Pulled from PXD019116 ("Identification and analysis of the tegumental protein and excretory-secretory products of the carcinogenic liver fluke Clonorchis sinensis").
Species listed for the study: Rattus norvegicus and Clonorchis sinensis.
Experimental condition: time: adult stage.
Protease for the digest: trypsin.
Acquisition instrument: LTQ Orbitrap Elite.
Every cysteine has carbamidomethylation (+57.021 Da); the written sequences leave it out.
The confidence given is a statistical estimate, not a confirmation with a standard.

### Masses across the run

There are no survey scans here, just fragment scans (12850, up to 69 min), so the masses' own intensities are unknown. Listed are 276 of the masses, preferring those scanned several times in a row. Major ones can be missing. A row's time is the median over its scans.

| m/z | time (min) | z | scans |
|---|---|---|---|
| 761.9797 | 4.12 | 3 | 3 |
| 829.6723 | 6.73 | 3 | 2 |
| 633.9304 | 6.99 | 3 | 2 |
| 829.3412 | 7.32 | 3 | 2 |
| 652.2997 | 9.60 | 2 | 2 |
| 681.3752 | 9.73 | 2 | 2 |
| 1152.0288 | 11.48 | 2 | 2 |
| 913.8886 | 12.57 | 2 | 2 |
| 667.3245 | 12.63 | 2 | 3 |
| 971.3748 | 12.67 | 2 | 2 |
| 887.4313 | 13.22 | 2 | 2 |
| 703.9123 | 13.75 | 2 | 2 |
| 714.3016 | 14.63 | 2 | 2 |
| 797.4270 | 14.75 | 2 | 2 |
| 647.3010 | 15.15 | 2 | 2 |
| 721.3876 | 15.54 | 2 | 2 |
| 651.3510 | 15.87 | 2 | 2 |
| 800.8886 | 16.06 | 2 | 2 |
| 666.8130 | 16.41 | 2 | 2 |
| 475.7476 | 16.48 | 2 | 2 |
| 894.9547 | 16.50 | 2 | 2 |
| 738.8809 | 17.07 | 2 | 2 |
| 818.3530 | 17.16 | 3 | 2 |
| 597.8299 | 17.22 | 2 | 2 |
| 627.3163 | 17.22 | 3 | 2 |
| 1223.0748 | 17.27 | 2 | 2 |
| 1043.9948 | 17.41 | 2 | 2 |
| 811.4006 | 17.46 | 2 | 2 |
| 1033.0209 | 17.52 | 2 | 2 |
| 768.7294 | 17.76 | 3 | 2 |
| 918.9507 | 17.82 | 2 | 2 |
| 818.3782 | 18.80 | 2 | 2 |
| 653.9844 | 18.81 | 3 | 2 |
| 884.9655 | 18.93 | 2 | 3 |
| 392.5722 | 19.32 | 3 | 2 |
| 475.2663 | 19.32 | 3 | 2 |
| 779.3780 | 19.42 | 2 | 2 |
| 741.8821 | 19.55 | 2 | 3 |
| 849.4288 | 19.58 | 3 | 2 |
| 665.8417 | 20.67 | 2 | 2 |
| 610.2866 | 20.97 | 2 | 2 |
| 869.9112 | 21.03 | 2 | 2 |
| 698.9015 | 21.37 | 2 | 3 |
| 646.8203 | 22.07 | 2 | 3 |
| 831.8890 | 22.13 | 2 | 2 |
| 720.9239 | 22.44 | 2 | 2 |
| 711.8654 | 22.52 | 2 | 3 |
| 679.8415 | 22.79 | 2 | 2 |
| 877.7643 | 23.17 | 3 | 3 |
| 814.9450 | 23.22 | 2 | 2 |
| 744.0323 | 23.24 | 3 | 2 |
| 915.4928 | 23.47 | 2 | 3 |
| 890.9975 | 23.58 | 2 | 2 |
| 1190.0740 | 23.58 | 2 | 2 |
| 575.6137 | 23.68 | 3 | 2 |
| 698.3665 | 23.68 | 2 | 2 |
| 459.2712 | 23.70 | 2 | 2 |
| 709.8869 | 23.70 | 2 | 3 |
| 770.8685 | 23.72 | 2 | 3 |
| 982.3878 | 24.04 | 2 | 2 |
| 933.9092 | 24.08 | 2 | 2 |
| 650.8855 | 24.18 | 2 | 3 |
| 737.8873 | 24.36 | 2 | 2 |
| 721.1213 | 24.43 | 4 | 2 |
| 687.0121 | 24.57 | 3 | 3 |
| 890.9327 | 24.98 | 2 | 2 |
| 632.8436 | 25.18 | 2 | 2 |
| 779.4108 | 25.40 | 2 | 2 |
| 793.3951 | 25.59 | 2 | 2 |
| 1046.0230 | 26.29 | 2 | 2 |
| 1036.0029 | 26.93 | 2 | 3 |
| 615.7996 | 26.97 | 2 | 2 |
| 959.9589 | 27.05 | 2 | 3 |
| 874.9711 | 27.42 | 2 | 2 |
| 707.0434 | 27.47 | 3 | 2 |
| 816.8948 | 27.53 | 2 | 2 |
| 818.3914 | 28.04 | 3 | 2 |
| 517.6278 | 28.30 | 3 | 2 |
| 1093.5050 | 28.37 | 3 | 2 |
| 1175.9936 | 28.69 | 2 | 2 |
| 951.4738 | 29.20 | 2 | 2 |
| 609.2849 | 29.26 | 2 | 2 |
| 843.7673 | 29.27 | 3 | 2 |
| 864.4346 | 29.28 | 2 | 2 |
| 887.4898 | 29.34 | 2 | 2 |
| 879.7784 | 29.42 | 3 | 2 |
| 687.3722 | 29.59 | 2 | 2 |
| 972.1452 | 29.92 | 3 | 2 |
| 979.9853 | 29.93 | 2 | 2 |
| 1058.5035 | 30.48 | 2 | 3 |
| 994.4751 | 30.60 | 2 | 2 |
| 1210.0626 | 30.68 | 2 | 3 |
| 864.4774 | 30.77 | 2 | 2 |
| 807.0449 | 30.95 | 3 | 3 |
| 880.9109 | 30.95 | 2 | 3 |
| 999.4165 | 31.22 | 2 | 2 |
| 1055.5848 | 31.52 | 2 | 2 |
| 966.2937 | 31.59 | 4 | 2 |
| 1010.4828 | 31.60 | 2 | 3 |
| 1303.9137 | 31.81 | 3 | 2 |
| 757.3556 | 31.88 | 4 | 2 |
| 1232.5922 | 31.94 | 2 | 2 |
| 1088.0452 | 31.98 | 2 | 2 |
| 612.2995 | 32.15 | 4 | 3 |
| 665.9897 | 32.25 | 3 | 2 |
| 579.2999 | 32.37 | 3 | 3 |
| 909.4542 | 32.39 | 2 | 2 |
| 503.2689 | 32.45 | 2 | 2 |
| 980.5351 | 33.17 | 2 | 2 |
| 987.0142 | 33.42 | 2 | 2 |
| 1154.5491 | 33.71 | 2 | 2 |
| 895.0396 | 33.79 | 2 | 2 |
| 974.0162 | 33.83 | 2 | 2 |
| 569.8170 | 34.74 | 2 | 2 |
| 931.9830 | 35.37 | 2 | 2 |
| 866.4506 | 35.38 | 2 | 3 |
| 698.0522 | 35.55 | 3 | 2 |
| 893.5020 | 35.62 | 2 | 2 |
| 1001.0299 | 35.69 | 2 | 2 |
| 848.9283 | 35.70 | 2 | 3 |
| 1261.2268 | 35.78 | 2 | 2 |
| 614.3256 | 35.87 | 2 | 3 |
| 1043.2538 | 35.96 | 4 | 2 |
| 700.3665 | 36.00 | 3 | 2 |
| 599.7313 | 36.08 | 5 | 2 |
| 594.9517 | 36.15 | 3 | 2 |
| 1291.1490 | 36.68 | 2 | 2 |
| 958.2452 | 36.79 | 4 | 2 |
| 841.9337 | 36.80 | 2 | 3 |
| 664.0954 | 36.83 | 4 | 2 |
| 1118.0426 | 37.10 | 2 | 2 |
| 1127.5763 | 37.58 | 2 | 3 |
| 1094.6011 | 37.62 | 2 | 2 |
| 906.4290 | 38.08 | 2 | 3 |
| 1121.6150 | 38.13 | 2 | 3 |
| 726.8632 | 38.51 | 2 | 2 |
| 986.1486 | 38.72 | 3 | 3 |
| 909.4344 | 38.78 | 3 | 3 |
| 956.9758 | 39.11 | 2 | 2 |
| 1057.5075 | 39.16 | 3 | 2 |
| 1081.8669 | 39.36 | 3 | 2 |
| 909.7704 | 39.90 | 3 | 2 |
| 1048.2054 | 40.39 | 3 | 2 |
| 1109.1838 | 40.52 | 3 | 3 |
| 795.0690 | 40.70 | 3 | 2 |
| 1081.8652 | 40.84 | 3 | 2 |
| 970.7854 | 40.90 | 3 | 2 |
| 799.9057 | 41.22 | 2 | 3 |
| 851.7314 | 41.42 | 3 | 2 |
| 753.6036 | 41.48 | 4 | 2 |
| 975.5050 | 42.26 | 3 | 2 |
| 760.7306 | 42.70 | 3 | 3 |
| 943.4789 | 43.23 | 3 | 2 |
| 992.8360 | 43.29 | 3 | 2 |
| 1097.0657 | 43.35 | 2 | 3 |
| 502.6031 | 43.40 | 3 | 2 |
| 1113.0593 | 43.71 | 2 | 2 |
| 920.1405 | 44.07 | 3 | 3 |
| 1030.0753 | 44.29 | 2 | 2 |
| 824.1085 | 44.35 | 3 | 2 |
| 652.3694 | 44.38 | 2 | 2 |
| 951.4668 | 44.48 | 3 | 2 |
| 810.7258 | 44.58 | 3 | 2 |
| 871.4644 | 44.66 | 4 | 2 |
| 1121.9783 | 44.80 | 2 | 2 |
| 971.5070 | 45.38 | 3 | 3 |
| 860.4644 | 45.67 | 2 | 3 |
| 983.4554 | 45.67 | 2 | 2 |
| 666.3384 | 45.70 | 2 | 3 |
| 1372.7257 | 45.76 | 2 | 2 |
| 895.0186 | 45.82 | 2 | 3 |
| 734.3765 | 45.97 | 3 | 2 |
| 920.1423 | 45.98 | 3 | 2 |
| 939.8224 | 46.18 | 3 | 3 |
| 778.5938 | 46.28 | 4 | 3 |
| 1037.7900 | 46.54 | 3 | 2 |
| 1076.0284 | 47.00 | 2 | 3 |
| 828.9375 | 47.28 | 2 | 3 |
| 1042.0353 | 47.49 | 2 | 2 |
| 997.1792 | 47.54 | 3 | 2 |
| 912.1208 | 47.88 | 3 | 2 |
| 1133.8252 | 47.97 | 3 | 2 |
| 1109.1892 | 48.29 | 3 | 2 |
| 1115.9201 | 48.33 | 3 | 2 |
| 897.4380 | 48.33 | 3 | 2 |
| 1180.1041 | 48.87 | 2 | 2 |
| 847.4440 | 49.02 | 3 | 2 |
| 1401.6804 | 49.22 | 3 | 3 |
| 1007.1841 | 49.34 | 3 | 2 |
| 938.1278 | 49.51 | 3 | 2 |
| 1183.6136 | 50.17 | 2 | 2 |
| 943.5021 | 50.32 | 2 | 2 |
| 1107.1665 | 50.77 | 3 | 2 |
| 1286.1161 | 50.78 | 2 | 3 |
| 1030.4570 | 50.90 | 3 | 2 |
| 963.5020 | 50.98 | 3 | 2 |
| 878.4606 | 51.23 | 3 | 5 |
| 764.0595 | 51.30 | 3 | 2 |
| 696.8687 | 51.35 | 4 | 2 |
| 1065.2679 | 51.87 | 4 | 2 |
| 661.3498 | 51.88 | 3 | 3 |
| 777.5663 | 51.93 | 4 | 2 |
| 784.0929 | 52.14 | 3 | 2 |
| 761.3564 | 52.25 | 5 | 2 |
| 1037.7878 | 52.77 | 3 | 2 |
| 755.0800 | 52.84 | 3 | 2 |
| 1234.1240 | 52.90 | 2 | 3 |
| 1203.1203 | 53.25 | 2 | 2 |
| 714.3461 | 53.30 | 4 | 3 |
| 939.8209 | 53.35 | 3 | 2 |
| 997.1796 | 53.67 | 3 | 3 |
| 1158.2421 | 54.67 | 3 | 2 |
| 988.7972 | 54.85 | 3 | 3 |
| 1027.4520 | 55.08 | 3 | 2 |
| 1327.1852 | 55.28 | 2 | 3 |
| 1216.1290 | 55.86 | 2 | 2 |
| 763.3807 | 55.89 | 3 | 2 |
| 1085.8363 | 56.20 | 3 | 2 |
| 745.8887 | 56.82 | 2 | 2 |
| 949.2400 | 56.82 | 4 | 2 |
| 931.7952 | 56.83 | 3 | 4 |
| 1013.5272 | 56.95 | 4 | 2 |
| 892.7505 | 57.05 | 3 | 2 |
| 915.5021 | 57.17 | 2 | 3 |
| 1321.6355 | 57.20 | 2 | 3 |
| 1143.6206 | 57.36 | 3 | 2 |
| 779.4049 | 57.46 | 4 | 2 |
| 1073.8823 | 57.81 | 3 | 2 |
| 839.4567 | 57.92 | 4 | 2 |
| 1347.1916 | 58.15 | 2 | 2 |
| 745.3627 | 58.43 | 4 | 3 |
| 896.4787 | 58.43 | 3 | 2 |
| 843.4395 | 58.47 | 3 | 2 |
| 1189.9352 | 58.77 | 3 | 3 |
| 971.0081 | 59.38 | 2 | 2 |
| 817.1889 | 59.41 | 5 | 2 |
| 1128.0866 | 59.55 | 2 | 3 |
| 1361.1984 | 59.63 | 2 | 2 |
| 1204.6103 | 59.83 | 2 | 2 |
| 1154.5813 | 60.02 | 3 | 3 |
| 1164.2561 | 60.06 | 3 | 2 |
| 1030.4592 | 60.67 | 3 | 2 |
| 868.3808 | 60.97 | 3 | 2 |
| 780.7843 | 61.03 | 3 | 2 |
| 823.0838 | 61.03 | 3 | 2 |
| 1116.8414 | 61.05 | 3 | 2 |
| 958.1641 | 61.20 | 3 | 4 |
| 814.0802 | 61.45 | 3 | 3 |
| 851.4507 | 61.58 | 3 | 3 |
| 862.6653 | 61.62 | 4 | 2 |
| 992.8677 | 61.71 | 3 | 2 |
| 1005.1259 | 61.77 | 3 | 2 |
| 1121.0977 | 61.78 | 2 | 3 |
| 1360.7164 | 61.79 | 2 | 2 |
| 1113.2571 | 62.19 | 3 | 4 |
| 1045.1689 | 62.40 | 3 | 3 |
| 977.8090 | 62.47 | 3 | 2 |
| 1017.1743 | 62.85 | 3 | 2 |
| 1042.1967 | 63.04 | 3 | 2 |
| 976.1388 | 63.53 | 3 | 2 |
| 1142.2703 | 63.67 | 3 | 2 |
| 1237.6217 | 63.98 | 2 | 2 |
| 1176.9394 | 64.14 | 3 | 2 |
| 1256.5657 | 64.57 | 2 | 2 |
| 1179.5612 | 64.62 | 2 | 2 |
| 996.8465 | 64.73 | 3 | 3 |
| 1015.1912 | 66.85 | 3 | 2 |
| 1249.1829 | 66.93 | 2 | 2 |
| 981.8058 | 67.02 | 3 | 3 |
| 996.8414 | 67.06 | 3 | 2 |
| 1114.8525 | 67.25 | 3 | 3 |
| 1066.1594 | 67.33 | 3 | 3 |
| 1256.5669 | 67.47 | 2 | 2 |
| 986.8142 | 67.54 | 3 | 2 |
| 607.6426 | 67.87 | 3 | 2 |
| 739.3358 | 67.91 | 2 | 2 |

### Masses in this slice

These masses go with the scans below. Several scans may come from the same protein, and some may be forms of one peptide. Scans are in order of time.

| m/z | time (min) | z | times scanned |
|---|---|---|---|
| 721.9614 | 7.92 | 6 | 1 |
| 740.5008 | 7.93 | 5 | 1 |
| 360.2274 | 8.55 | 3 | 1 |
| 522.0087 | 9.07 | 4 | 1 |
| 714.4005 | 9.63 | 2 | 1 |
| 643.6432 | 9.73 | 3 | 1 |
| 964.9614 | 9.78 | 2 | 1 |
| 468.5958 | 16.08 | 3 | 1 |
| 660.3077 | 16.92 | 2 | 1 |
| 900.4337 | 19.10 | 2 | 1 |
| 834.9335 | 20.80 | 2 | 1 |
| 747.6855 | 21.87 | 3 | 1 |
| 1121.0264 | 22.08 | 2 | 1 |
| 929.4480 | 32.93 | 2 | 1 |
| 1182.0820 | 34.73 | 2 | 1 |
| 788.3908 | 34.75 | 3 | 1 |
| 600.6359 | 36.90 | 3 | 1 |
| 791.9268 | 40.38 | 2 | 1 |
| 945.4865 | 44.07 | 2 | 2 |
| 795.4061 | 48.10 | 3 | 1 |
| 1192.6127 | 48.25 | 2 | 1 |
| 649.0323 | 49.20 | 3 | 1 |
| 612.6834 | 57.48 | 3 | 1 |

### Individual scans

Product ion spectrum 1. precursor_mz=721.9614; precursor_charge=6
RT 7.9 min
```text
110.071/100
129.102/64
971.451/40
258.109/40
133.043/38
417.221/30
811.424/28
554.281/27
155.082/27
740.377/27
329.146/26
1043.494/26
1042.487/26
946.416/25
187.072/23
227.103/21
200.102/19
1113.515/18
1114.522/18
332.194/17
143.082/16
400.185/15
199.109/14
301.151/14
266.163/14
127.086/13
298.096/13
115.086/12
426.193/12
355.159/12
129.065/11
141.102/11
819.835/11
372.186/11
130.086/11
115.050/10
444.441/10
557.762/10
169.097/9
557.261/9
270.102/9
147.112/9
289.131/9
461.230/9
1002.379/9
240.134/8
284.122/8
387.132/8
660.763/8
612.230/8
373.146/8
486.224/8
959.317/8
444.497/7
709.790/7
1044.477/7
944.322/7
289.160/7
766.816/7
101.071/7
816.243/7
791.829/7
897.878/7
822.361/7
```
Assigned peaks: 110.071 immonium H, 129.102 y1-H2O, 133.043 immonium C(cam), 946.416 y17^2, 200.102 y5^3, 332.194 y3, 426.193 CHK internal, 819.835 y14^2, 130.086 y1-NH3, 115.050 b2, 147.112 y1, 461.230 y4, 1002.379 y8, 240.134 PAA internal, 284.122 GPE internal, 387.132 PEC internal, 101.071 immonium Q, 897.878 y16^2
Assignment: GGPECKDDCPPAAHCQDDCHKPGVGPGHCKDECHEGQK
Chance of being right: 60%
From: Uncharacterized protein (CSKR_200328, A0A8T1MCY9), if the peptide is right

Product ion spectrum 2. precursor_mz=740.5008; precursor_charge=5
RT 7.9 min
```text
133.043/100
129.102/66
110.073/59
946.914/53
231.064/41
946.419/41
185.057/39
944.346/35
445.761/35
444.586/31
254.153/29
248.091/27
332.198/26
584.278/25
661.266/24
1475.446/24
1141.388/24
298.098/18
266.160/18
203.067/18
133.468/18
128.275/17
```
Assigned peaks: 133.043 immonium C(cam), 129.102 y1-H2O, 110.073 immonium H, 946.914 y17^2 isotope, 231.064 b2, 946.419 y17^2, 944.346 b16-NH3^2, 332.198 y3, 203.067 a2
Assignment: DDCPPAAHCQDDCHKPGVGPGHCKDECHEGQK
Chance of being right: 60%
From: Uncharacterized protein (CSKR_200328, A0A8T1MCY9), if the peptide is right

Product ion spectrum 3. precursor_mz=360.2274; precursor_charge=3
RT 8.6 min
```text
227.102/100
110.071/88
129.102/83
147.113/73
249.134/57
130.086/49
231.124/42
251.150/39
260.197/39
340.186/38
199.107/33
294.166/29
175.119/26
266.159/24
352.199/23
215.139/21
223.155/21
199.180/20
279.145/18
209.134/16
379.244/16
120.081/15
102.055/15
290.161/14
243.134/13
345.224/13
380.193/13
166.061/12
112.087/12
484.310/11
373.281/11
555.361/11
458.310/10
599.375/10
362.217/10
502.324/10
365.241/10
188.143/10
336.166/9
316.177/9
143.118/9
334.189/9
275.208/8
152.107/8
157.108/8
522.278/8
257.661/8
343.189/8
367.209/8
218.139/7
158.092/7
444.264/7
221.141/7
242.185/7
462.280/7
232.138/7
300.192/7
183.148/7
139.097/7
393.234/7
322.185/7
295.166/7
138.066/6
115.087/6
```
Assigned peaks: 110.071 immonium H, 129.102 y1-H2O, 147.113 y1, 249.134 b2-NH3, 130.086 y1-NH3, 260.197 y2, 340.186 PEI internal, 266.159 b2, 352.199 HLT internal, 379.244 b3, 102.055 immonium E, 484.310 y4-H2O, 373.281 y3, 599.375 y5, 362.217 b3-NH3, 502.324 y4, 334.189 HLT-H2O internal, 242.185 y2-H2O, 462.280 b4-H2O, 232.138 b4-NH3^2, 300.192 y5^2
Assignment: KHLTPEIIK
Chance of being right: 99%
From: Taurocyamine kinase (CSKR_108684, A0A8T1MXP5)

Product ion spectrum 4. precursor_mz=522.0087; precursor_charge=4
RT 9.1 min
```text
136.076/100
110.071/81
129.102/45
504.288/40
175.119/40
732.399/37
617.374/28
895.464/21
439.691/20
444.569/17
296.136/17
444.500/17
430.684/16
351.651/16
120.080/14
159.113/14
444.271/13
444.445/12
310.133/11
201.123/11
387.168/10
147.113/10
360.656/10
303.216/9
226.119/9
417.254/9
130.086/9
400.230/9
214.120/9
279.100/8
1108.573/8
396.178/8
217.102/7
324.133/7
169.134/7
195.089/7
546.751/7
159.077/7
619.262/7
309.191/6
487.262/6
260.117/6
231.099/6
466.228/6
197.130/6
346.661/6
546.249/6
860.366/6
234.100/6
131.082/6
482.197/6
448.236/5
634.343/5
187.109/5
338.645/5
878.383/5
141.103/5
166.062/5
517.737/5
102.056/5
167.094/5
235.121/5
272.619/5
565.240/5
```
Assigned peaks: 136.076 immonium Y, 110.071 immonium H, 504.288 y4, 175.119 y1, 732.399 y6, 617.374 y5, 895.464 y7, 439.691 b9^2, 296.136 b3, 430.684 b9-H2O^2, 351.651 b7-H2O^2, 159.113 SV-CO internal, 310.133 b6^2, 201.123 LS internal, 387.168 b8-H2O^2, 360.656 b7^2, 303.216 y2, 417.254 y3, 400.230 y3-NH3, 214.120 VGG internal, 279.100 YD internal, 1108.573 y10, 396.178 b8^2, 324.133 HGE internal, 195.089 HG internal, 546.751 b12^2 isotope, 159.077 b2, 619.262 b6, 309.191 y5^2, 487.262 y4-NH3, 546.249 b12^2, 860.366 b9-H2O, 131.082 a2, 482.197 b5, 448.236 y7^2, 187.109 SV internal, 878.383 b9, 517.737 b11^2, 102.056 immonium E, 167.094 HG-CO internal
Assignment: GTHGEHTASVGGVYDLSNKR
Chance of being right: 99%
From: Taurocyamine kinase (CSKR_108684, A0A8T1MXP5)

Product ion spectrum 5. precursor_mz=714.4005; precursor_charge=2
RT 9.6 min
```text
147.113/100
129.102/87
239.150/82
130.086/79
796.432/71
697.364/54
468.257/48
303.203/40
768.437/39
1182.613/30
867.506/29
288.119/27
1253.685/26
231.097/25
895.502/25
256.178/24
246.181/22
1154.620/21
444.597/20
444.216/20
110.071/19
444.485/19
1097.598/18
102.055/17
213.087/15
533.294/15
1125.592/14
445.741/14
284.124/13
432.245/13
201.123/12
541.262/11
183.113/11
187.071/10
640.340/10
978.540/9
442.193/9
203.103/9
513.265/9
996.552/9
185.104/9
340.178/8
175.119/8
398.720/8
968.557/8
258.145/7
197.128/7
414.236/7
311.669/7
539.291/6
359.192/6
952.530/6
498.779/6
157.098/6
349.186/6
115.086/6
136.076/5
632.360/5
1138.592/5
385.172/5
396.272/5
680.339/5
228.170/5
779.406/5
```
Assigned peaks: 147.113 y1, 129.102 y1-H2O, 239.150 b2-NH3, 130.086 y1-NH3, 796.432 b8, 697.364 b7, 468.257 b4, 303.203 y3, 768.437 a8, 1182.613 b12, 867.506 a9, 288.119 DAT internal, 231.097 TE internal, 895.502 b9, 256.178 b2, 246.181 y2, 1154.620 a12, 1097.598 a11, 102.055 immonium E, 213.087 PD internal, 533.294 y5, 1125.592 b11, 284.124 PDA internal, 432.245 y4, 201.123 VT internal, 541.262 PDATGV internal, 183.113 VT-H2O internal, 187.071 DA internal, 640.340 b6, 978.540 b10-H2O, 442.193 PDATG internal, 203.103 TE-CO internal, 996.552 b10, 340.178 b7-H2O^2, 398.720 b8^2, 968.557 a10, 258.145 TGV internal, 414.236 y4-H2O, 539.291 b5, 498.779 b10^2, 157.098 GV internal, 349.186 b7^2, 632.360 y6, 385.172 PDAT internal, 680.339 b7-NH3, 228.170 y2-H2O, 779.406 b8-NH3
Assignment: VRPDATGVVTEGVK
Chance of being right: 99%
From: Electron transfer flavoprotein subunit beta (CSKR_107484, A0A3R7EWV7)

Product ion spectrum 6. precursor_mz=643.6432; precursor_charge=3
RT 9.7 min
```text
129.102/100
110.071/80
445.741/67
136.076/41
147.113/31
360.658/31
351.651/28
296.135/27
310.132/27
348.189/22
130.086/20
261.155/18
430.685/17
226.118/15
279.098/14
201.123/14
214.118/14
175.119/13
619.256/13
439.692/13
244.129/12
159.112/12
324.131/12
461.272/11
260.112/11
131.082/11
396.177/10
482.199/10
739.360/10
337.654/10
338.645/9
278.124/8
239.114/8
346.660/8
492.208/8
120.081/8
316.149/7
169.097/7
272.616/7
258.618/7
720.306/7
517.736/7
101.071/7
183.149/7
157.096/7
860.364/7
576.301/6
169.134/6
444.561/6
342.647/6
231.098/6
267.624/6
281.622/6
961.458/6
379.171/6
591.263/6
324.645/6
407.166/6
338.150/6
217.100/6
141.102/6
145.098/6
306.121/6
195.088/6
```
Compared with scan 4, the neutral mass is about 156.10 Da lighter. Shared peaks include that scan's b3, b5, b6, b6^2, b7^2, b8^2, b9^2 and b11^2. Shifted by that mass: scan 4's y3 to 261.155 (y2 here), y4 to 348.189 (y3 here), y5 to 461.272 (y4 here), y6 to 576.301 (y5 here), y7 to 739.360 (y6 here).
Assigned peaks: 129.102 y1-H2O, 110.071 immonium H, 136.076 immonium Y, 147.113 y1, 360.658 b7^2, 351.651 b7-H2O^2, 296.135 b3, 310.132 b6^2, 348.189 y3, 130.086 y1-NH3, 261.155 y2, 430.685 b9-H2O^2, 279.098 YD internal, 201.123 LS internal, 214.118 VGG internal, 619.256 b6, 439.692 b9^2, 244.129 y2-NH3, 324.131 HGE internal, 461.272 y4, 131.082 y2^2, 396.177 b8^2, 482.199 b5, 739.360 y6, 278.124 b3-H2O, 239.114 TH internal, 316.149 DLS internal, 720.306 b7, 517.736 b11^2, 157.096 VG internal, 860.364 b9-H2O, 576.301 y5, 591.263 a6, 306.121 HGE-H2O internal, 195.088 HG internal
Assignment: GTHGEHTASVGGVYDLSNK
Chance of being right: 99%
From: Taurocyamine kinase (CSKR_108684, A0A8T1MXP5)

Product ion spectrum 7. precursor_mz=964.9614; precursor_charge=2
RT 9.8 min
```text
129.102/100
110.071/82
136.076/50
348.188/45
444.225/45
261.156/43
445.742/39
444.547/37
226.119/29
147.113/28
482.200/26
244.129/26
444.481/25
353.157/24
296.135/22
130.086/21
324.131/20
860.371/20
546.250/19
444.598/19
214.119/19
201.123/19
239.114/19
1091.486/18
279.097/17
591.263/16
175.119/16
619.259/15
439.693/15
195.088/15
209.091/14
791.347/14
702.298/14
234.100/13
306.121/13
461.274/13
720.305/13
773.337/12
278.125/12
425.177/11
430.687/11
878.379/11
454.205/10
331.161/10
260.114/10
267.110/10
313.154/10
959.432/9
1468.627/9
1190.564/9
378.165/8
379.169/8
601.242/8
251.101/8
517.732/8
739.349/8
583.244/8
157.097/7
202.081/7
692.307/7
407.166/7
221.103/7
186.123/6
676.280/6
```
Same neutral mass as scan 6, in a different charge state and at about the same time. The peaks in common include scan 6's b6, b7, b9^2, b11^2, y1, y2, y3 and y4.
Assigned peaks: 129.102 y1-H2O, 110.071 immonium H, 136.076 immonium Y, 348.188 y3, 261.156 y2, 147.113 y1, 482.200 b5, 244.129 y2-NH3, 353.157 b4, 296.135 b3, 130.086 y1-NH3, 324.131 HGE internal, 860.371 b9-H2O, 546.250 b12^2, 214.119 VGG internal, 201.123 LS internal, 239.114 TH internal, 1091.486 b12, 279.097 YD internal, 591.263 a6, 619.259 b6, 439.693 b9^2, 195.088 HG internal, 791.347 b8, 702.298 b7-H2O, 306.121 HGE-H2O internal, 461.274 y4, 720.305 b7, 773.337 b8-H2O, 278.125 b3-H2O, 425.177 THGE internal, 430.687 b9-H2O^2, 878.379 b9, 454.205 a5, 331.161 y3-NH3, 267.110 EH internal, 959.432 b10-H2O, 1468.627 b15, 1190.564 b13, 378.165 VYD internal, 601.242 b6-H2O, 251.101 YD-CO internal, 517.732 b11^2, 157.097 VG internal, 202.081 SN internal, 692.307 a7, 221.103 TH-H2O internal
Assignment: GTHGEHTASVGGVYDLSNK
Chance of being right: 99%
From: Taurocyamine kinase (CSKR_108684, A0A8T1MXP5)

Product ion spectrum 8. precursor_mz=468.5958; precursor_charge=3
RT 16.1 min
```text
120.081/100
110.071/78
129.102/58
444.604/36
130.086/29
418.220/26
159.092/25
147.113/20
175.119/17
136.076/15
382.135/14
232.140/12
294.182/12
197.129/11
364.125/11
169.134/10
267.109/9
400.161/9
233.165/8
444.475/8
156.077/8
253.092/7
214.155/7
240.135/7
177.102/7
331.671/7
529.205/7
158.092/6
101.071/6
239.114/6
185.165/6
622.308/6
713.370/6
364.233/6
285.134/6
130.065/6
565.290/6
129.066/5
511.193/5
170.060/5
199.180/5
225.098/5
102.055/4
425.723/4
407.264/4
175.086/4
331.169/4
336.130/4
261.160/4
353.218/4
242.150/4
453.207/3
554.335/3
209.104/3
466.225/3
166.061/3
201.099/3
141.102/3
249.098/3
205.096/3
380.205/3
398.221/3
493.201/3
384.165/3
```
Assigned peaks: 120.081 b2-H2O^2, 110.071 immonium H, 129.102 y1-H2O, 130.086 y1-NH3, 147.113 y1, 382.135 EDH internal, 294.182 y2, 364.125 EDH-H2O internal, 400.161 DHF internal, 240.135 b2-NH3, 529.205 EDHF internal, 101.071 immonium Q, 713.370 b6, 102.055 immonium E, 425.723 b7^2, 407.264 y3, 353.218 b3-NH3, 554.335 y4, 398.221 HFL internal
Assignment: KQLVEDHFLFK
Chance of being right: 99%
From: Taurocyamine kinase (CSKR_108684, A0A8T1MXP5)

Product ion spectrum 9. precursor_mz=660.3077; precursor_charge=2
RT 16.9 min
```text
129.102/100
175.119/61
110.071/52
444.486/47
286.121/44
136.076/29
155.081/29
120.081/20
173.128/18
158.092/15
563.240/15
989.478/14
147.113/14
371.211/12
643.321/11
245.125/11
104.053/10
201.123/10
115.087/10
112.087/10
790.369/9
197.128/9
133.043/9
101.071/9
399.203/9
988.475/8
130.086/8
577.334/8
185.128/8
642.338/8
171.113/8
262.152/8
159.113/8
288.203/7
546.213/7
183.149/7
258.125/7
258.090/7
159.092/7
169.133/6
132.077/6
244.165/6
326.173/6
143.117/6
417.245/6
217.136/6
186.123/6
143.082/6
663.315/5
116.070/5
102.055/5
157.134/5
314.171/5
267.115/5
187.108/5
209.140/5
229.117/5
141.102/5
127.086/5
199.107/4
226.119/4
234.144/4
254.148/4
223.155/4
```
Assigned peaks: 175.119 y1, 158.092 y1-NH3, 563.240 y4, 104.053 immonium M, 115.087 a2, 112.087 immonium R-NH3, 790.369 y6, 133.043 immonium C(cam), 546.213 y4-NH3, 143.082 b2
Assignment: AANCINIPCMR
Chance of being right: 55%
From: Sidoreflexin (CSKR_113376, A0A3R7HBF2), if the peptide is right

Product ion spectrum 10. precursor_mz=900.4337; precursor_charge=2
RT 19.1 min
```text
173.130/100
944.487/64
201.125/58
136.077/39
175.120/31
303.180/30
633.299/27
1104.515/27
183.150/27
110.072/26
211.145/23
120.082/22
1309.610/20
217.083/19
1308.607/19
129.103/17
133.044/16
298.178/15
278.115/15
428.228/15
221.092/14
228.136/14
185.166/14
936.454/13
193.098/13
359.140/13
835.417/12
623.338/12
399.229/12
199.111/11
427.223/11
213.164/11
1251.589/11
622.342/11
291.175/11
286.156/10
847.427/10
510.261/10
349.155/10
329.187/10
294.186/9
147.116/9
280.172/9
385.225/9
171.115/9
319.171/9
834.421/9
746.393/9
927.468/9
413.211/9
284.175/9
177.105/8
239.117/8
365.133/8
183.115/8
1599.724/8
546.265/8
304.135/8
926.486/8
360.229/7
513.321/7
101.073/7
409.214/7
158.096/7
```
Assigned peaks: 173.130 a2, 944.487 y8, 201.125 b2, 136.077 immonium Y, 175.120 y1, 303.180 y2, 633.299 y5, 1104.515 y9, 120.082 immonium F, 1309.610 y11 isotope, 1308.607 y11, 133.044 immonium C(cam), 278.115 GYG internal, 221.092 GY internal, 228.136 VAG internal, 193.098 GY-CO internal, 359.140 CPT internal, 399.229 PTIS internal, 199.111 PT internal, 1251.589 y10, 286.156 y2-NH3, 847.427 y7, 349.155 AGYG internal, 329.187 b4, 171.115 VA internal, 927.468 y8-NH3, 183.115 b2-H2O, 1599.724 y14, 546.265 y4, 101.073 immonium Q, 158.096 y1-NH3
Assignment: TVAGYGFCPTISNEQR
Chance of being right: 99%
From: Taurocyamine kinase (CSKR_108684, A0A8T1MXP5)

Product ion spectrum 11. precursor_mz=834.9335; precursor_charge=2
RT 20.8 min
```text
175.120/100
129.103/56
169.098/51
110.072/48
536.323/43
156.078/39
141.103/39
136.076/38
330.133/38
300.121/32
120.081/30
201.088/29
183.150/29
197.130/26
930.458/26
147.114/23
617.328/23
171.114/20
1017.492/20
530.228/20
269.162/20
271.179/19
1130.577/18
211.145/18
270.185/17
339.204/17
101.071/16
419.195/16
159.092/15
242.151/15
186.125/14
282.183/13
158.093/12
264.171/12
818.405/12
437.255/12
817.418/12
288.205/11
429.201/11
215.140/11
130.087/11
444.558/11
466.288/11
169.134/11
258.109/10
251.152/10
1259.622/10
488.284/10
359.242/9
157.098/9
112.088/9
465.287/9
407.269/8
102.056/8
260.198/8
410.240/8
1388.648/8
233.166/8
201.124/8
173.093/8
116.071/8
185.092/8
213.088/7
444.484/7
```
Assigned peaks: 175.120 y1, 169.098 b2, 141.103 a2, 330.133 EEA internal, 930.458 y8, 617.328 y5, 1017.492 y9, 271.179 y2-NH3, 1130.577 y10, 339.204 PLQ internal, 101.071 immonium Q, 282.183 b3, 158.093 y1-NH3, 264.171 b3-H2O, 288.205 y2, 1259.622 y11, 488.284 y4, 359.242 y3, 112.088 immonium R-NH3, 102.056 immonium E, 410.240 b4
Assignment: APLQELSPSEEEALR
Chance of being right: 99%
From: 4-hydroxy-2-oxoglutarate aldolase, mitochondrial (Hoga1, A6JHA2, Rattus norvegicus)

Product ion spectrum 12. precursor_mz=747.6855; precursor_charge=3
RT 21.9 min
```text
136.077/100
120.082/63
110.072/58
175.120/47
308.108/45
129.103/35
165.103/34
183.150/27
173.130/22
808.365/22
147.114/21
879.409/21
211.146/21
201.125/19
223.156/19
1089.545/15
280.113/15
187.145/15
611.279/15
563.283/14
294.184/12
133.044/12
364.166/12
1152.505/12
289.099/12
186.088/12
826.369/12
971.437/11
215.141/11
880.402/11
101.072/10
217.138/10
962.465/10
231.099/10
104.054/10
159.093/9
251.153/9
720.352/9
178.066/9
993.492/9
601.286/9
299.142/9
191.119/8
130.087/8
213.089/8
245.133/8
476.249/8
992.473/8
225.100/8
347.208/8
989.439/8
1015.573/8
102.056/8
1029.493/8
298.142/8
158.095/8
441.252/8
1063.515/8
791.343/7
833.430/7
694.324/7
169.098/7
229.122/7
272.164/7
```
Assigned peaks: 136.077 immonium Y, 110.072 immonium H, 175.120 y1, 165.103 y3-H2O^2, 183.150 PL-CO internal, 173.130 a2, 808.365 y7, 879.409 y8, 211.146 PL internal, 201.125 b2, 1089.545 y10, 187.145 LT-CO internal, 611.279 b6, 563.283 y5, 1152.505 b11, 186.088 AN internal, 826.369 b9, 971.437 b10-H2O, 215.141 LT internal, 104.054 immonium M, 476.249 y4, 347.208 y3, 989.439 b10, 102.056 immonium E, 158.095 y1-NH3, 791.343 y7-NH3, 694.324 y6, 272.164 LTG internal
Assignment: SLTGDHAGSYYPLANMSEATR
Chance of being right: 99%
From: Taurocyamine kinase (CSKR_108684, A0A8T1MXP5)

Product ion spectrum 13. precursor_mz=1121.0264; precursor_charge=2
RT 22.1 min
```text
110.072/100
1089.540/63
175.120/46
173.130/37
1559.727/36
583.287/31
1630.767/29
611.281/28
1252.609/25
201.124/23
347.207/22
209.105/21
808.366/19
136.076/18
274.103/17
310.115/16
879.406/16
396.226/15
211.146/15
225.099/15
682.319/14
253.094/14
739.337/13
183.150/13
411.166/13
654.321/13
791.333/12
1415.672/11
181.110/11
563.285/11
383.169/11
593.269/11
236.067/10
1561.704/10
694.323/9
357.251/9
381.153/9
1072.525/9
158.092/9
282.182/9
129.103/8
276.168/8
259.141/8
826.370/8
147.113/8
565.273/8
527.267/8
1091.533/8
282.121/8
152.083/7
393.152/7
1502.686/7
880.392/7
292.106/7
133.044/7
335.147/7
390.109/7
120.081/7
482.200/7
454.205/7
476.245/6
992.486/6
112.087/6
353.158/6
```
Same neutral mass as scan 12, at another charge and at about the same time. Recurring here: scan 12's y1, y3, y4, y5, y6, y7, y8 and y10.
Assigned peaks: 110.072 immonium H, 1089.540 y10, 175.120 y1, 173.130 a2, 1559.727 y14, 583.287 a6, 1630.767 y15, 611.281 b6, 1252.609 y11, 201.124 b2, 347.207 y3, 209.105 HA internal, 808.366 y7, 136.076 immonium Y, 274.103 TGD internal, 310.115 GDH internal, 879.406 y8, 396.226 PLAN internal, 211.146 PL internal, 225.099 DH-CO internal, 682.319 b7, 253.094 DH internal, 739.337 b8, 183.150 PL-CO internal, 411.166 TGDH internal, 654.321 a7, 791.333 y7-NH3, 1415.672 y12, 181.110 HA-CO internal, 563.285 y5, 593.269 b6-H2O, 694.323 y6, 381.153 GDHA internal, 1072.525 y10-NH3, 158.092 y1-NH3, 282.182 PLA internal, 276.168 y2, 259.141 y2-NH3, 826.370 b9, 527.267 PLANM internal, 1502.686 y13, 476.245 y4, 992.486 y9, 112.087 immonium R-NH3, 353.158 HAGS internal
Assignment: SLTGDHAGSYYPLANMSEATR
Chance of being right: 99%
From: Taurocyamine kinase (CSKR_108684, A0A8T1MXP5)

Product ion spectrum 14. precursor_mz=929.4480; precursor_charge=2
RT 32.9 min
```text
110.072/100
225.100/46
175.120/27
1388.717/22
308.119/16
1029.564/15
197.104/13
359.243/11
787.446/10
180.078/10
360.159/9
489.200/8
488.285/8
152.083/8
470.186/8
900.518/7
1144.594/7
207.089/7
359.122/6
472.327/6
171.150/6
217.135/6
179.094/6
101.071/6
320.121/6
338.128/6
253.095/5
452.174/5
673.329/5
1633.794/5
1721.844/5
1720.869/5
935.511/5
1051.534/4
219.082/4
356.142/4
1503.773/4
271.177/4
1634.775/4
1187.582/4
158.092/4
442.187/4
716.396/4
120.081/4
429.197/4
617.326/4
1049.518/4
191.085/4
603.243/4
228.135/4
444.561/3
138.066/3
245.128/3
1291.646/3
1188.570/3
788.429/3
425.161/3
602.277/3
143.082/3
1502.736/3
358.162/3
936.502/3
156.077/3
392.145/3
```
Assigned peaks: 110.072 immonium H, 225.100 b2, 175.120 y1, 1388.717 y12, 1029.564 y9, 197.104 a2, 359.243 y3, 787.446 y7, 360.159 PFD internal, 489.200 PFDE internal, 488.285 y4, 470.186 b4, 900.518 y8, 1144.594 y10, 207.089 b2-H2O, 217.135 PF-CO internal, 338.128 b3-H2O, 452.174 b4-H2O, 1633.794 y14, 219.082 SM internal, 356.142 b3, 271.177 y2-NH3, 158.092 y1-NH3, 442.187 a4, 716.396 y6, 120.081 immonium F, 429.197 DEIA internal, 617.326 y5, 191.085 SM-CO internal, 245.128 PF internal, 1291.646 y11, 1502.736 y13, 358.162 DEI internal, 392.145 FDE internal
Assignment: HSMNPFDEIAVEEAIR
Chance of being right: 99%
From: Electron transfer flavoprotein subunit beta (CSKR_107484, A0A3R7EWV7)

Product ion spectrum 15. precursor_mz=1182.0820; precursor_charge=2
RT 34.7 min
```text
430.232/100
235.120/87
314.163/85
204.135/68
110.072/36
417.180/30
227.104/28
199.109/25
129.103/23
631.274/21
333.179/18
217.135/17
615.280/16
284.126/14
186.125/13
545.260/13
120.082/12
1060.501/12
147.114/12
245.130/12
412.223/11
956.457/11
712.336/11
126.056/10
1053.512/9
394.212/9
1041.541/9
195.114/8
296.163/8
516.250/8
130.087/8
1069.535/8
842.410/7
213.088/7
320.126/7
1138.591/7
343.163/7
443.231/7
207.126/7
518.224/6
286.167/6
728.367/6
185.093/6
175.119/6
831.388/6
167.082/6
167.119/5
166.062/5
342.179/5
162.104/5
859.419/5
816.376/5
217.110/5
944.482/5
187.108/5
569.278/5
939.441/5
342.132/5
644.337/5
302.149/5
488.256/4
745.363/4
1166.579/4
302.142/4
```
Assigned peaks: 430.232 y4, 235.120 b2, 314.163 b3-H2O, 204.135 y2, 110.072 immonium H, 417.180 PFGD internal, 227.104 PE internal, 199.109 PT internal, 129.103 y1-H2O, 631.274 PFGDVD internal, 333.179 y3, 217.135 PF-CO internal, 615.280 PPTFGD internal, 284.126 PEG internal, 186.125 y2-H2O, 545.260 y5, 120.082 immonium F, 1060.501 y10, 147.114 y1, 245.130 PF internal, 412.223 y4-H2O, 195.114 PP internal, 296.163 PPT internal, 516.250 PFGDV internal, 130.087 y1-NH3, 213.088 DP internal, 320.126 FGD internal, 343.163 DLN internal, 443.231 PPTF internal, 207.126 a2, 518.224 PTFGD internal, 185.093 DP-CO internal, 831.388 b8-H2O, 167.119 PP-CO internal, 342.179 LNN internal, 816.376 y8, 217.110 b2-H2O, 187.108 y2-NH3, 342.132 DPE internal, 302.149 PFG internal
Assignment: HPPPTFGDLNNLPFGDVDPEGK
Chance of being right: 90%
From: Taurocyamine kinase (CSKR_108684, A0A8T1MXP5)

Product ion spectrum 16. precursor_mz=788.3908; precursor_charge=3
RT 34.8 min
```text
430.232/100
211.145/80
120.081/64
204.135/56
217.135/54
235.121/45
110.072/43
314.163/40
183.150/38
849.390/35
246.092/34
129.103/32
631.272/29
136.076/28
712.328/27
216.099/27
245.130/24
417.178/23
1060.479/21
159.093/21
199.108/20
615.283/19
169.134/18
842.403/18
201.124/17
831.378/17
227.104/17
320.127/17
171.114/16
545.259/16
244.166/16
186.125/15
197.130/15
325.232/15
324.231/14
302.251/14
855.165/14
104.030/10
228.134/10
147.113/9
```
The same neutral mass as scan 15, at another charge and at about the same time. Recurring here: that scan's b2, y1, y2, y4 and y5.
Assigned peaks: 430.232 y4, 120.081 immonium F, 204.135 y2, 235.121 b2, 110.072 immonium H, 314.163 b3-H2O, 849.390 b8, 129.103 y1-H2O, 631.272 PFGDVD internal, 417.178 PFGD internal, 615.283 PPTFGD internal, 831.378 b8-H2O, 320.127 FGD internal, 545.259 y5, 186.125 y2-H2O, 147.113 y1
Assignment: HPPPTFGDLNNLPFGDVDPEGK
Chance of being right: 90%
From: Taurocyamine kinase (CSKR_108684, A0A8T1MXP5)

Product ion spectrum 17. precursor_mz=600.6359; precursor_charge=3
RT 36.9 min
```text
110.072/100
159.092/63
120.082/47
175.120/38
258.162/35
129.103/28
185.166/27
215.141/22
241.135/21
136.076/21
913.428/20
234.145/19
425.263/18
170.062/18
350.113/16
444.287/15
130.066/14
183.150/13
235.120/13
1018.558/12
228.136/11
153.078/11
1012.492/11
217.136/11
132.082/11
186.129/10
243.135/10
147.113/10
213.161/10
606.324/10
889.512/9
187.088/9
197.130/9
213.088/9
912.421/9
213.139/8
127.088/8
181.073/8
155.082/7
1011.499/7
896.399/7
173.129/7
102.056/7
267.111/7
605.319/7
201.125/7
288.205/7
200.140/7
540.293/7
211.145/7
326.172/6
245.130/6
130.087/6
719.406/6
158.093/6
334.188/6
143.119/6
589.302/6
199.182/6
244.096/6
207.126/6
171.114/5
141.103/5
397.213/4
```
Assigned peaks: 110.072 immonium H, 159.092 immonium W, 120.082 immonium F, 175.120 y1, 425.263 y3, 912.421 y7, 213.139 y3^2, 1011.499 y8, 102.056 a1, 288.205 y2, 540.293 y4, 326.172 y5-H2O^2, 158.093 y1-NH3, 244.096 b2
Assignment: ENFLVWVNEEDHIR
Chance of being right: 75%
From: Taurocyamine kinase (CSKR_108684, A0A8T1MXP5), if the peptide is right

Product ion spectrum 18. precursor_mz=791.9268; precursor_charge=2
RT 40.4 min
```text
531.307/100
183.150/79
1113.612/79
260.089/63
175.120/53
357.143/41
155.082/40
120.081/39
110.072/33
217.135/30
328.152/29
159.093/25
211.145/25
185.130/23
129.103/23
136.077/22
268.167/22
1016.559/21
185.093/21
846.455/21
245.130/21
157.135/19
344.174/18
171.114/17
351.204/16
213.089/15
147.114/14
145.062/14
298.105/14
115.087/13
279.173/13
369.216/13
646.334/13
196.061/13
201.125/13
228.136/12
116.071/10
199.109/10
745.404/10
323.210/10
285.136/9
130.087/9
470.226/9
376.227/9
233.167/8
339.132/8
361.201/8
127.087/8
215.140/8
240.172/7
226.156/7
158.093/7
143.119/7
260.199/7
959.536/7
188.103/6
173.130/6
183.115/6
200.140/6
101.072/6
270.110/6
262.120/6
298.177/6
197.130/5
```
Assigned peaks: 531.307 y4, 183.150 PL-CO internal, 1113.612 y10, 260.089 b3, 175.120 y1, 357.143 b4, 155.082 PG internal, 159.093 immonium W, 211.145 PL internal, 268.167 LPG internal, 1016.559 y9, 185.093 DP-CO internal, 846.455 y7, 344.174 y2-NH3, 171.114 GL internal, 213.089 DP internal, 145.062 b2, 369.216 PGLT internal, 646.334 y5, 201.125 TV internal, 745.404 y6, 470.226 b5, 339.132 b4-H2O, 361.201 y2, 127.087 PG-CO internal, 215.140 LT internal, 158.093 y1-NH3, 143.119 GL-CO internal, 959.536 y8, 173.130 TV-CO internal, 183.115 TV-H2O internal, 270.110 GDP internal, 197.130 LT-H2O internal
Assignment: SGDPLPGLTVDGLWR
Chance of being right: 99%
From: Sidoreflexin (CSKR_113376, A0A3R7HBF2)

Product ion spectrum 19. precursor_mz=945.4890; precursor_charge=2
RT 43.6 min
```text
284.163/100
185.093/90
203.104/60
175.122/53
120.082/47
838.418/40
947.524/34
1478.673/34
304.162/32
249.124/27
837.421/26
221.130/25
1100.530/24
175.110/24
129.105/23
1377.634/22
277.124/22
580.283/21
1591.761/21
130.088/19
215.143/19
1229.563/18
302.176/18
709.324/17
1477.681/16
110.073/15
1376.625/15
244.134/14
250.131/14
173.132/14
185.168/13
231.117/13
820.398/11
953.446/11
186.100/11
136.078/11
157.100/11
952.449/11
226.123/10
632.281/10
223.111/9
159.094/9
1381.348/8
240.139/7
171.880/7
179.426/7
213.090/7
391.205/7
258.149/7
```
Assigned peaks: -
Assignment: none found

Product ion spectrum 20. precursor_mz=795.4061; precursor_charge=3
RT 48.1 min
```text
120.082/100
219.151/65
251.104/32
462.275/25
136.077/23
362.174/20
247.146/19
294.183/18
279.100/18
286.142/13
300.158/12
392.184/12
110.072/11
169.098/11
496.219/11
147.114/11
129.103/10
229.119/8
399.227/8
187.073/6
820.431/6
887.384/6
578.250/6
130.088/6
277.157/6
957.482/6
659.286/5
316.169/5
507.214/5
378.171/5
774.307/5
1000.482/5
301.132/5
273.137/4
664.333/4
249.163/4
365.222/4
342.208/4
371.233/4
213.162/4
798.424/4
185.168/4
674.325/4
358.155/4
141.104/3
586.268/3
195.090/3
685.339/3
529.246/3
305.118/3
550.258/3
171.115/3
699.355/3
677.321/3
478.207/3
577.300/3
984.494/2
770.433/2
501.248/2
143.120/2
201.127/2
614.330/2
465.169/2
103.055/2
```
Assigned peaks: 120.082 immonium F, 219.151 a2, 251.104 DY-CO internal, 462.275 y4, 136.077 immonium Y, 362.174 b3, 247.146 b2, 294.183 y2, 279.100 DY internal, 286.142 DAV internal, 300.158 LDA internal, 392.184 DYL internal, 110.072 immonium H, 169.098 PA internal, 147.114 y1, 129.103 y1-H2O, 229.119 LD internal, 399.227 LDAV internal, 187.073 DA internal, 820.431 y8, 130.088 y1-NH3, 277.157 y2-NH3, 957.482 y9, 316.169 PAF internal, 507.214 DYLD internal, 378.171 VDY internal, 301.132 YH internal, 273.137 YH-CO internal, 664.333 y6, 365.222 y3, 213.162 VI internal, 185.168 VI-CO internal, 358.155 YHG internal, 141.104 PA-CO internal, 195.090 HG internal, 529.246 LDYH internal, 171.115 AV internal, 577.300 y5, 143.120 AV-CO internal, 201.127 LD-CO internal
Assignment: FVDYLDAVILDYHGVSDPAFK
Chance of being right: 99%
From: Taurocyamine kinase (CSKR_108684, A0A8T1MXP5)

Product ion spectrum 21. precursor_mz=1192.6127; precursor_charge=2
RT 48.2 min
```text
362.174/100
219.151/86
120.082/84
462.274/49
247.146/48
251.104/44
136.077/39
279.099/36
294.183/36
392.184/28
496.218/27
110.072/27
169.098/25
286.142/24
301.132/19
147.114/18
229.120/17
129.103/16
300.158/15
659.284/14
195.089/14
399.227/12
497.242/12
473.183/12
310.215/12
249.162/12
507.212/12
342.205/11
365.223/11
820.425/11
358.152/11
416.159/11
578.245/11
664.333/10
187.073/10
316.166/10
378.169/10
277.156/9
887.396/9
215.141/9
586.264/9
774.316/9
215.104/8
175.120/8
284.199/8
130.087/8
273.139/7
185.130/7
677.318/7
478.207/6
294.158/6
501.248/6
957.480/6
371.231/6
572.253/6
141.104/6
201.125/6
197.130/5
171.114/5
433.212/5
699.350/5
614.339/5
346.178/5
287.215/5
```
The same neutral mass as scan 20, in a different charge state and at about the same time. The peaks in common include scan 20's b3, y1, y2, y3, y4, y6, y8 and y9.
Assigned peaks: 362.174 b3, 219.151 a2, 120.082 immonium F, 462.274 y4, 247.146 b2, 251.104 DY-CO internal, 136.077 immonium Y, 279.099 DY internal, 294.183 y2, 392.184 DYL internal, 110.072 immonium H, 169.098 PA internal, 286.142 DAV internal, 301.132 YH internal, 147.114 y1, 229.120 LD internal, 129.103 y1-H2O, 300.158 LDA internal, 195.089 HG internal, 399.227 LDAV internal, 473.183 DYHG internal, 507.212 DYLD internal, 342.205 ILD internal, 365.223 y3, 820.425 y8, 358.152 YHG internal, 416.159 DYH internal, 664.333 y6, 187.073 DA internal, 316.166 PAF internal, 378.169 VDY internal, 277.156 y2-NH3, 215.104 VD internal, 284.199 AVI internal, 130.087 y1-NH3, 294.158 HGV internal, 957.480 y9, 141.104 PA-CO internal, 201.125 LD-CO internal, 171.114 AV internal
Assignment: FVDYLDAVILDYHGVSDPAFK
Chance of being right: 90%
From: Taurocyamine kinase (CSKR_108684, A0A8T1MXP5)

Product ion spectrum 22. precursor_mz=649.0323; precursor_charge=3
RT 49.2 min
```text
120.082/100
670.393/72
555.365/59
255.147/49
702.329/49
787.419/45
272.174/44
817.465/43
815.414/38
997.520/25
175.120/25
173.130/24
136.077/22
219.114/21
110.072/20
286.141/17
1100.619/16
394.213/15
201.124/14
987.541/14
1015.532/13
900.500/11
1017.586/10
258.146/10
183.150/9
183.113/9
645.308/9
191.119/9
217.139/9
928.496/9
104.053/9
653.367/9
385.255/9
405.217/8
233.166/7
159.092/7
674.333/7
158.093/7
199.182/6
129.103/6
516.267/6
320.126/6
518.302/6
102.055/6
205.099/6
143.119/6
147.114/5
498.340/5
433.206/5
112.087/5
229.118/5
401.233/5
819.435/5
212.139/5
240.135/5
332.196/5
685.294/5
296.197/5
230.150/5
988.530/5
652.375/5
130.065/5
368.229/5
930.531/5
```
Assigned peaks: 787.419 y14^2, 175.120 y1, 173.130 a2, 110.072 immonium H, 201.124 b2, 258.146 b3, 183.113 b2-H2O, 104.053 immonium M, 158.093 y1-NH3, 112.087 immonium R-NH3, 240.135 b3-H2O, 230.150 a3
Assignment: LSGLLQPGTRGAHRHMGR via the M+1 peak
Chance of being right: 25%
Not ruled out: SLSIEEKIDIINAVESGK (prob. 25%)

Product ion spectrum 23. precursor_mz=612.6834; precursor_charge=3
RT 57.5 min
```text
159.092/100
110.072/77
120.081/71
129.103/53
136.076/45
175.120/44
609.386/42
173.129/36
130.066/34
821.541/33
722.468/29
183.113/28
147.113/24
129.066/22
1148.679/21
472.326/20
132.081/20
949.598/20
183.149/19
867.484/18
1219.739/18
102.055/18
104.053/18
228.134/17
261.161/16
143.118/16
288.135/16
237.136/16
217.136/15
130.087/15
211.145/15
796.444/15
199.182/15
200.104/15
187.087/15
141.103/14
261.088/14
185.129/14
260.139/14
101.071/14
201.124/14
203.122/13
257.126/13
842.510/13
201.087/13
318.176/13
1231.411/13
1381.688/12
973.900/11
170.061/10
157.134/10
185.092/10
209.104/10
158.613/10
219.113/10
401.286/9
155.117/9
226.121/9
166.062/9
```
Assigned peaks: 159.092 immonium W, 110.072 immonium H, 175.120 y1, 609.386 y5, 173.129 a2, 821.541 y7, 722.468 y6, 183.113 b2-H2O, 1148.679 y10, 472.326 y4, 949.598 y8, 1219.739 y11, 102.055 immonium E, 101.071 immonium Q, 201.124 b2, 401.286 y3
Assignment: ISTWEAAQQVIHALLR
Chance of being right: 99%
From: Retinol dehydrogenase 12 (CSKR_107480, A0A419PYC3)

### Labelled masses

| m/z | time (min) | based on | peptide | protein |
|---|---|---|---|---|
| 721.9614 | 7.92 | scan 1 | GGPECKDDCPPAAHCQDDCHKPGVGPGHCKDECHEGQK (uncertain) | Uncharacterized protein (A0A8T1MCY9), if the peptide is right |
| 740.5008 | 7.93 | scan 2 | DDCPPAAHCQDDCHKPGVGPGHCKDECHEGQK (uncertain) | Uncharacterized protein (A0A8T1MCY9), if the peptide is right |
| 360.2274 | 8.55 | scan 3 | KHLTPEIIK | Taurocyamine kinase (A0A8T1MXP5) |
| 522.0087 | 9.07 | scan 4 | GTHGEHTASVGGVYDLSNKR | Taurocyamine kinase (A0A8T1MXP5) |
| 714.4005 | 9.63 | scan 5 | VRPDATGVVTEGVK | Electron transfer flavoprotein subunit beta (A0A3R7EWV7) |
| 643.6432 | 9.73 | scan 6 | GTHGEHTASVGGVYDLSNK | Taurocyamine kinase (A0A8T1MXP5) |
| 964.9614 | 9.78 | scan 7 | GTHGEHTASVGGVYDLSNK | Taurocyamine kinase (A0A8T1MXP5) |
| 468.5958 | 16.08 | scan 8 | KQLVEDHFLFK | Taurocyamine kinase (A0A8T1MXP5) |
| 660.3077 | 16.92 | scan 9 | AANCINIPCMR (uncertain) | Sidoreflexin (A0A3R7HBF2), if the peptide is right |
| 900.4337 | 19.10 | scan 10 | TVAGYGFCPTISNEQR | Taurocyamine kinase (A0A8T1MXP5) |
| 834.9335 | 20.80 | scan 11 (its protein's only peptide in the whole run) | APLQELSPSEEEALR | Hoga1 (rests on one peptide) |
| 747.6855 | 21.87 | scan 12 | SLTGDHAGSYYPLANMSEATR | Taurocyamine kinase (A0A8T1MXP5) |
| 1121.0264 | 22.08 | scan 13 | SLTGDHAGSYYPLANMSEATR | Taurocyamine kinase (A0A8T1MXP5) |
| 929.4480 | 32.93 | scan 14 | HSMNPFDEIAVEEAIR | Electron transfer flavoprotein subunit beta (A0A3R7EWV7) |
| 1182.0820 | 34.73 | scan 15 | HPPPTFGDLNNLPFGDVDPEGK | Taurocyamine kinase (A0A8T1MXP5) |
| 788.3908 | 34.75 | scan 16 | HPPPTFGDLNNLPFGDVDPEGK | Taurocyamine kinase (A0A8T1MXP5) |
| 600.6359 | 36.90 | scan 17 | ENFLVWVNEEDHIR (uncertain) | Taurocyamine kinase (A0A8T1MXP5), if the peptide is right |
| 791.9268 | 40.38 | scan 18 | SGDPLPGLTVDGLWR | Sidoreflexin (A0A3R7HBF2) |
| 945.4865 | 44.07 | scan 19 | unknown | - |
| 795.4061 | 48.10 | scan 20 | FVDYLDAVILDYHGVSDPAFK | Taurocyamine kinase (A0A8T1MXP5) |
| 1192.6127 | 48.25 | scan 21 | FVDYLDAVILDYHGVSDPAFK | Taurocyamine kinase (A0A8T1MXP5) |
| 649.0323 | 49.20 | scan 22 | LSGLLQPGTRGAHRHMGR via the M+1 peak (only a guess) | - |
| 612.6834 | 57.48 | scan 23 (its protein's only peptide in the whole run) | ISTWEAAQQVIHALLR | Retinol dehydrogenase 12 (A0A419PYC3) (rests on one peptide) |

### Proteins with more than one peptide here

- Scans 3, 4, 6, 7, 8, 10, 12, 13, 15, 16, 20 and 21: 8 peptides of Taurocyamine kinase (CSKR_108684, A0A8T1MXP5). These scans cover residues 127-142, 306-325, 388-396, 436-478 and 518-549 of its 717 residues. Scan 17 may belong here too.
- Scans 5 and 14: 2 peptides of Electron transfer flavoprotein subunit beta (CSKR_107484, A0A3R7EWV7). These scans cover residues 23-52 of its 260 residues.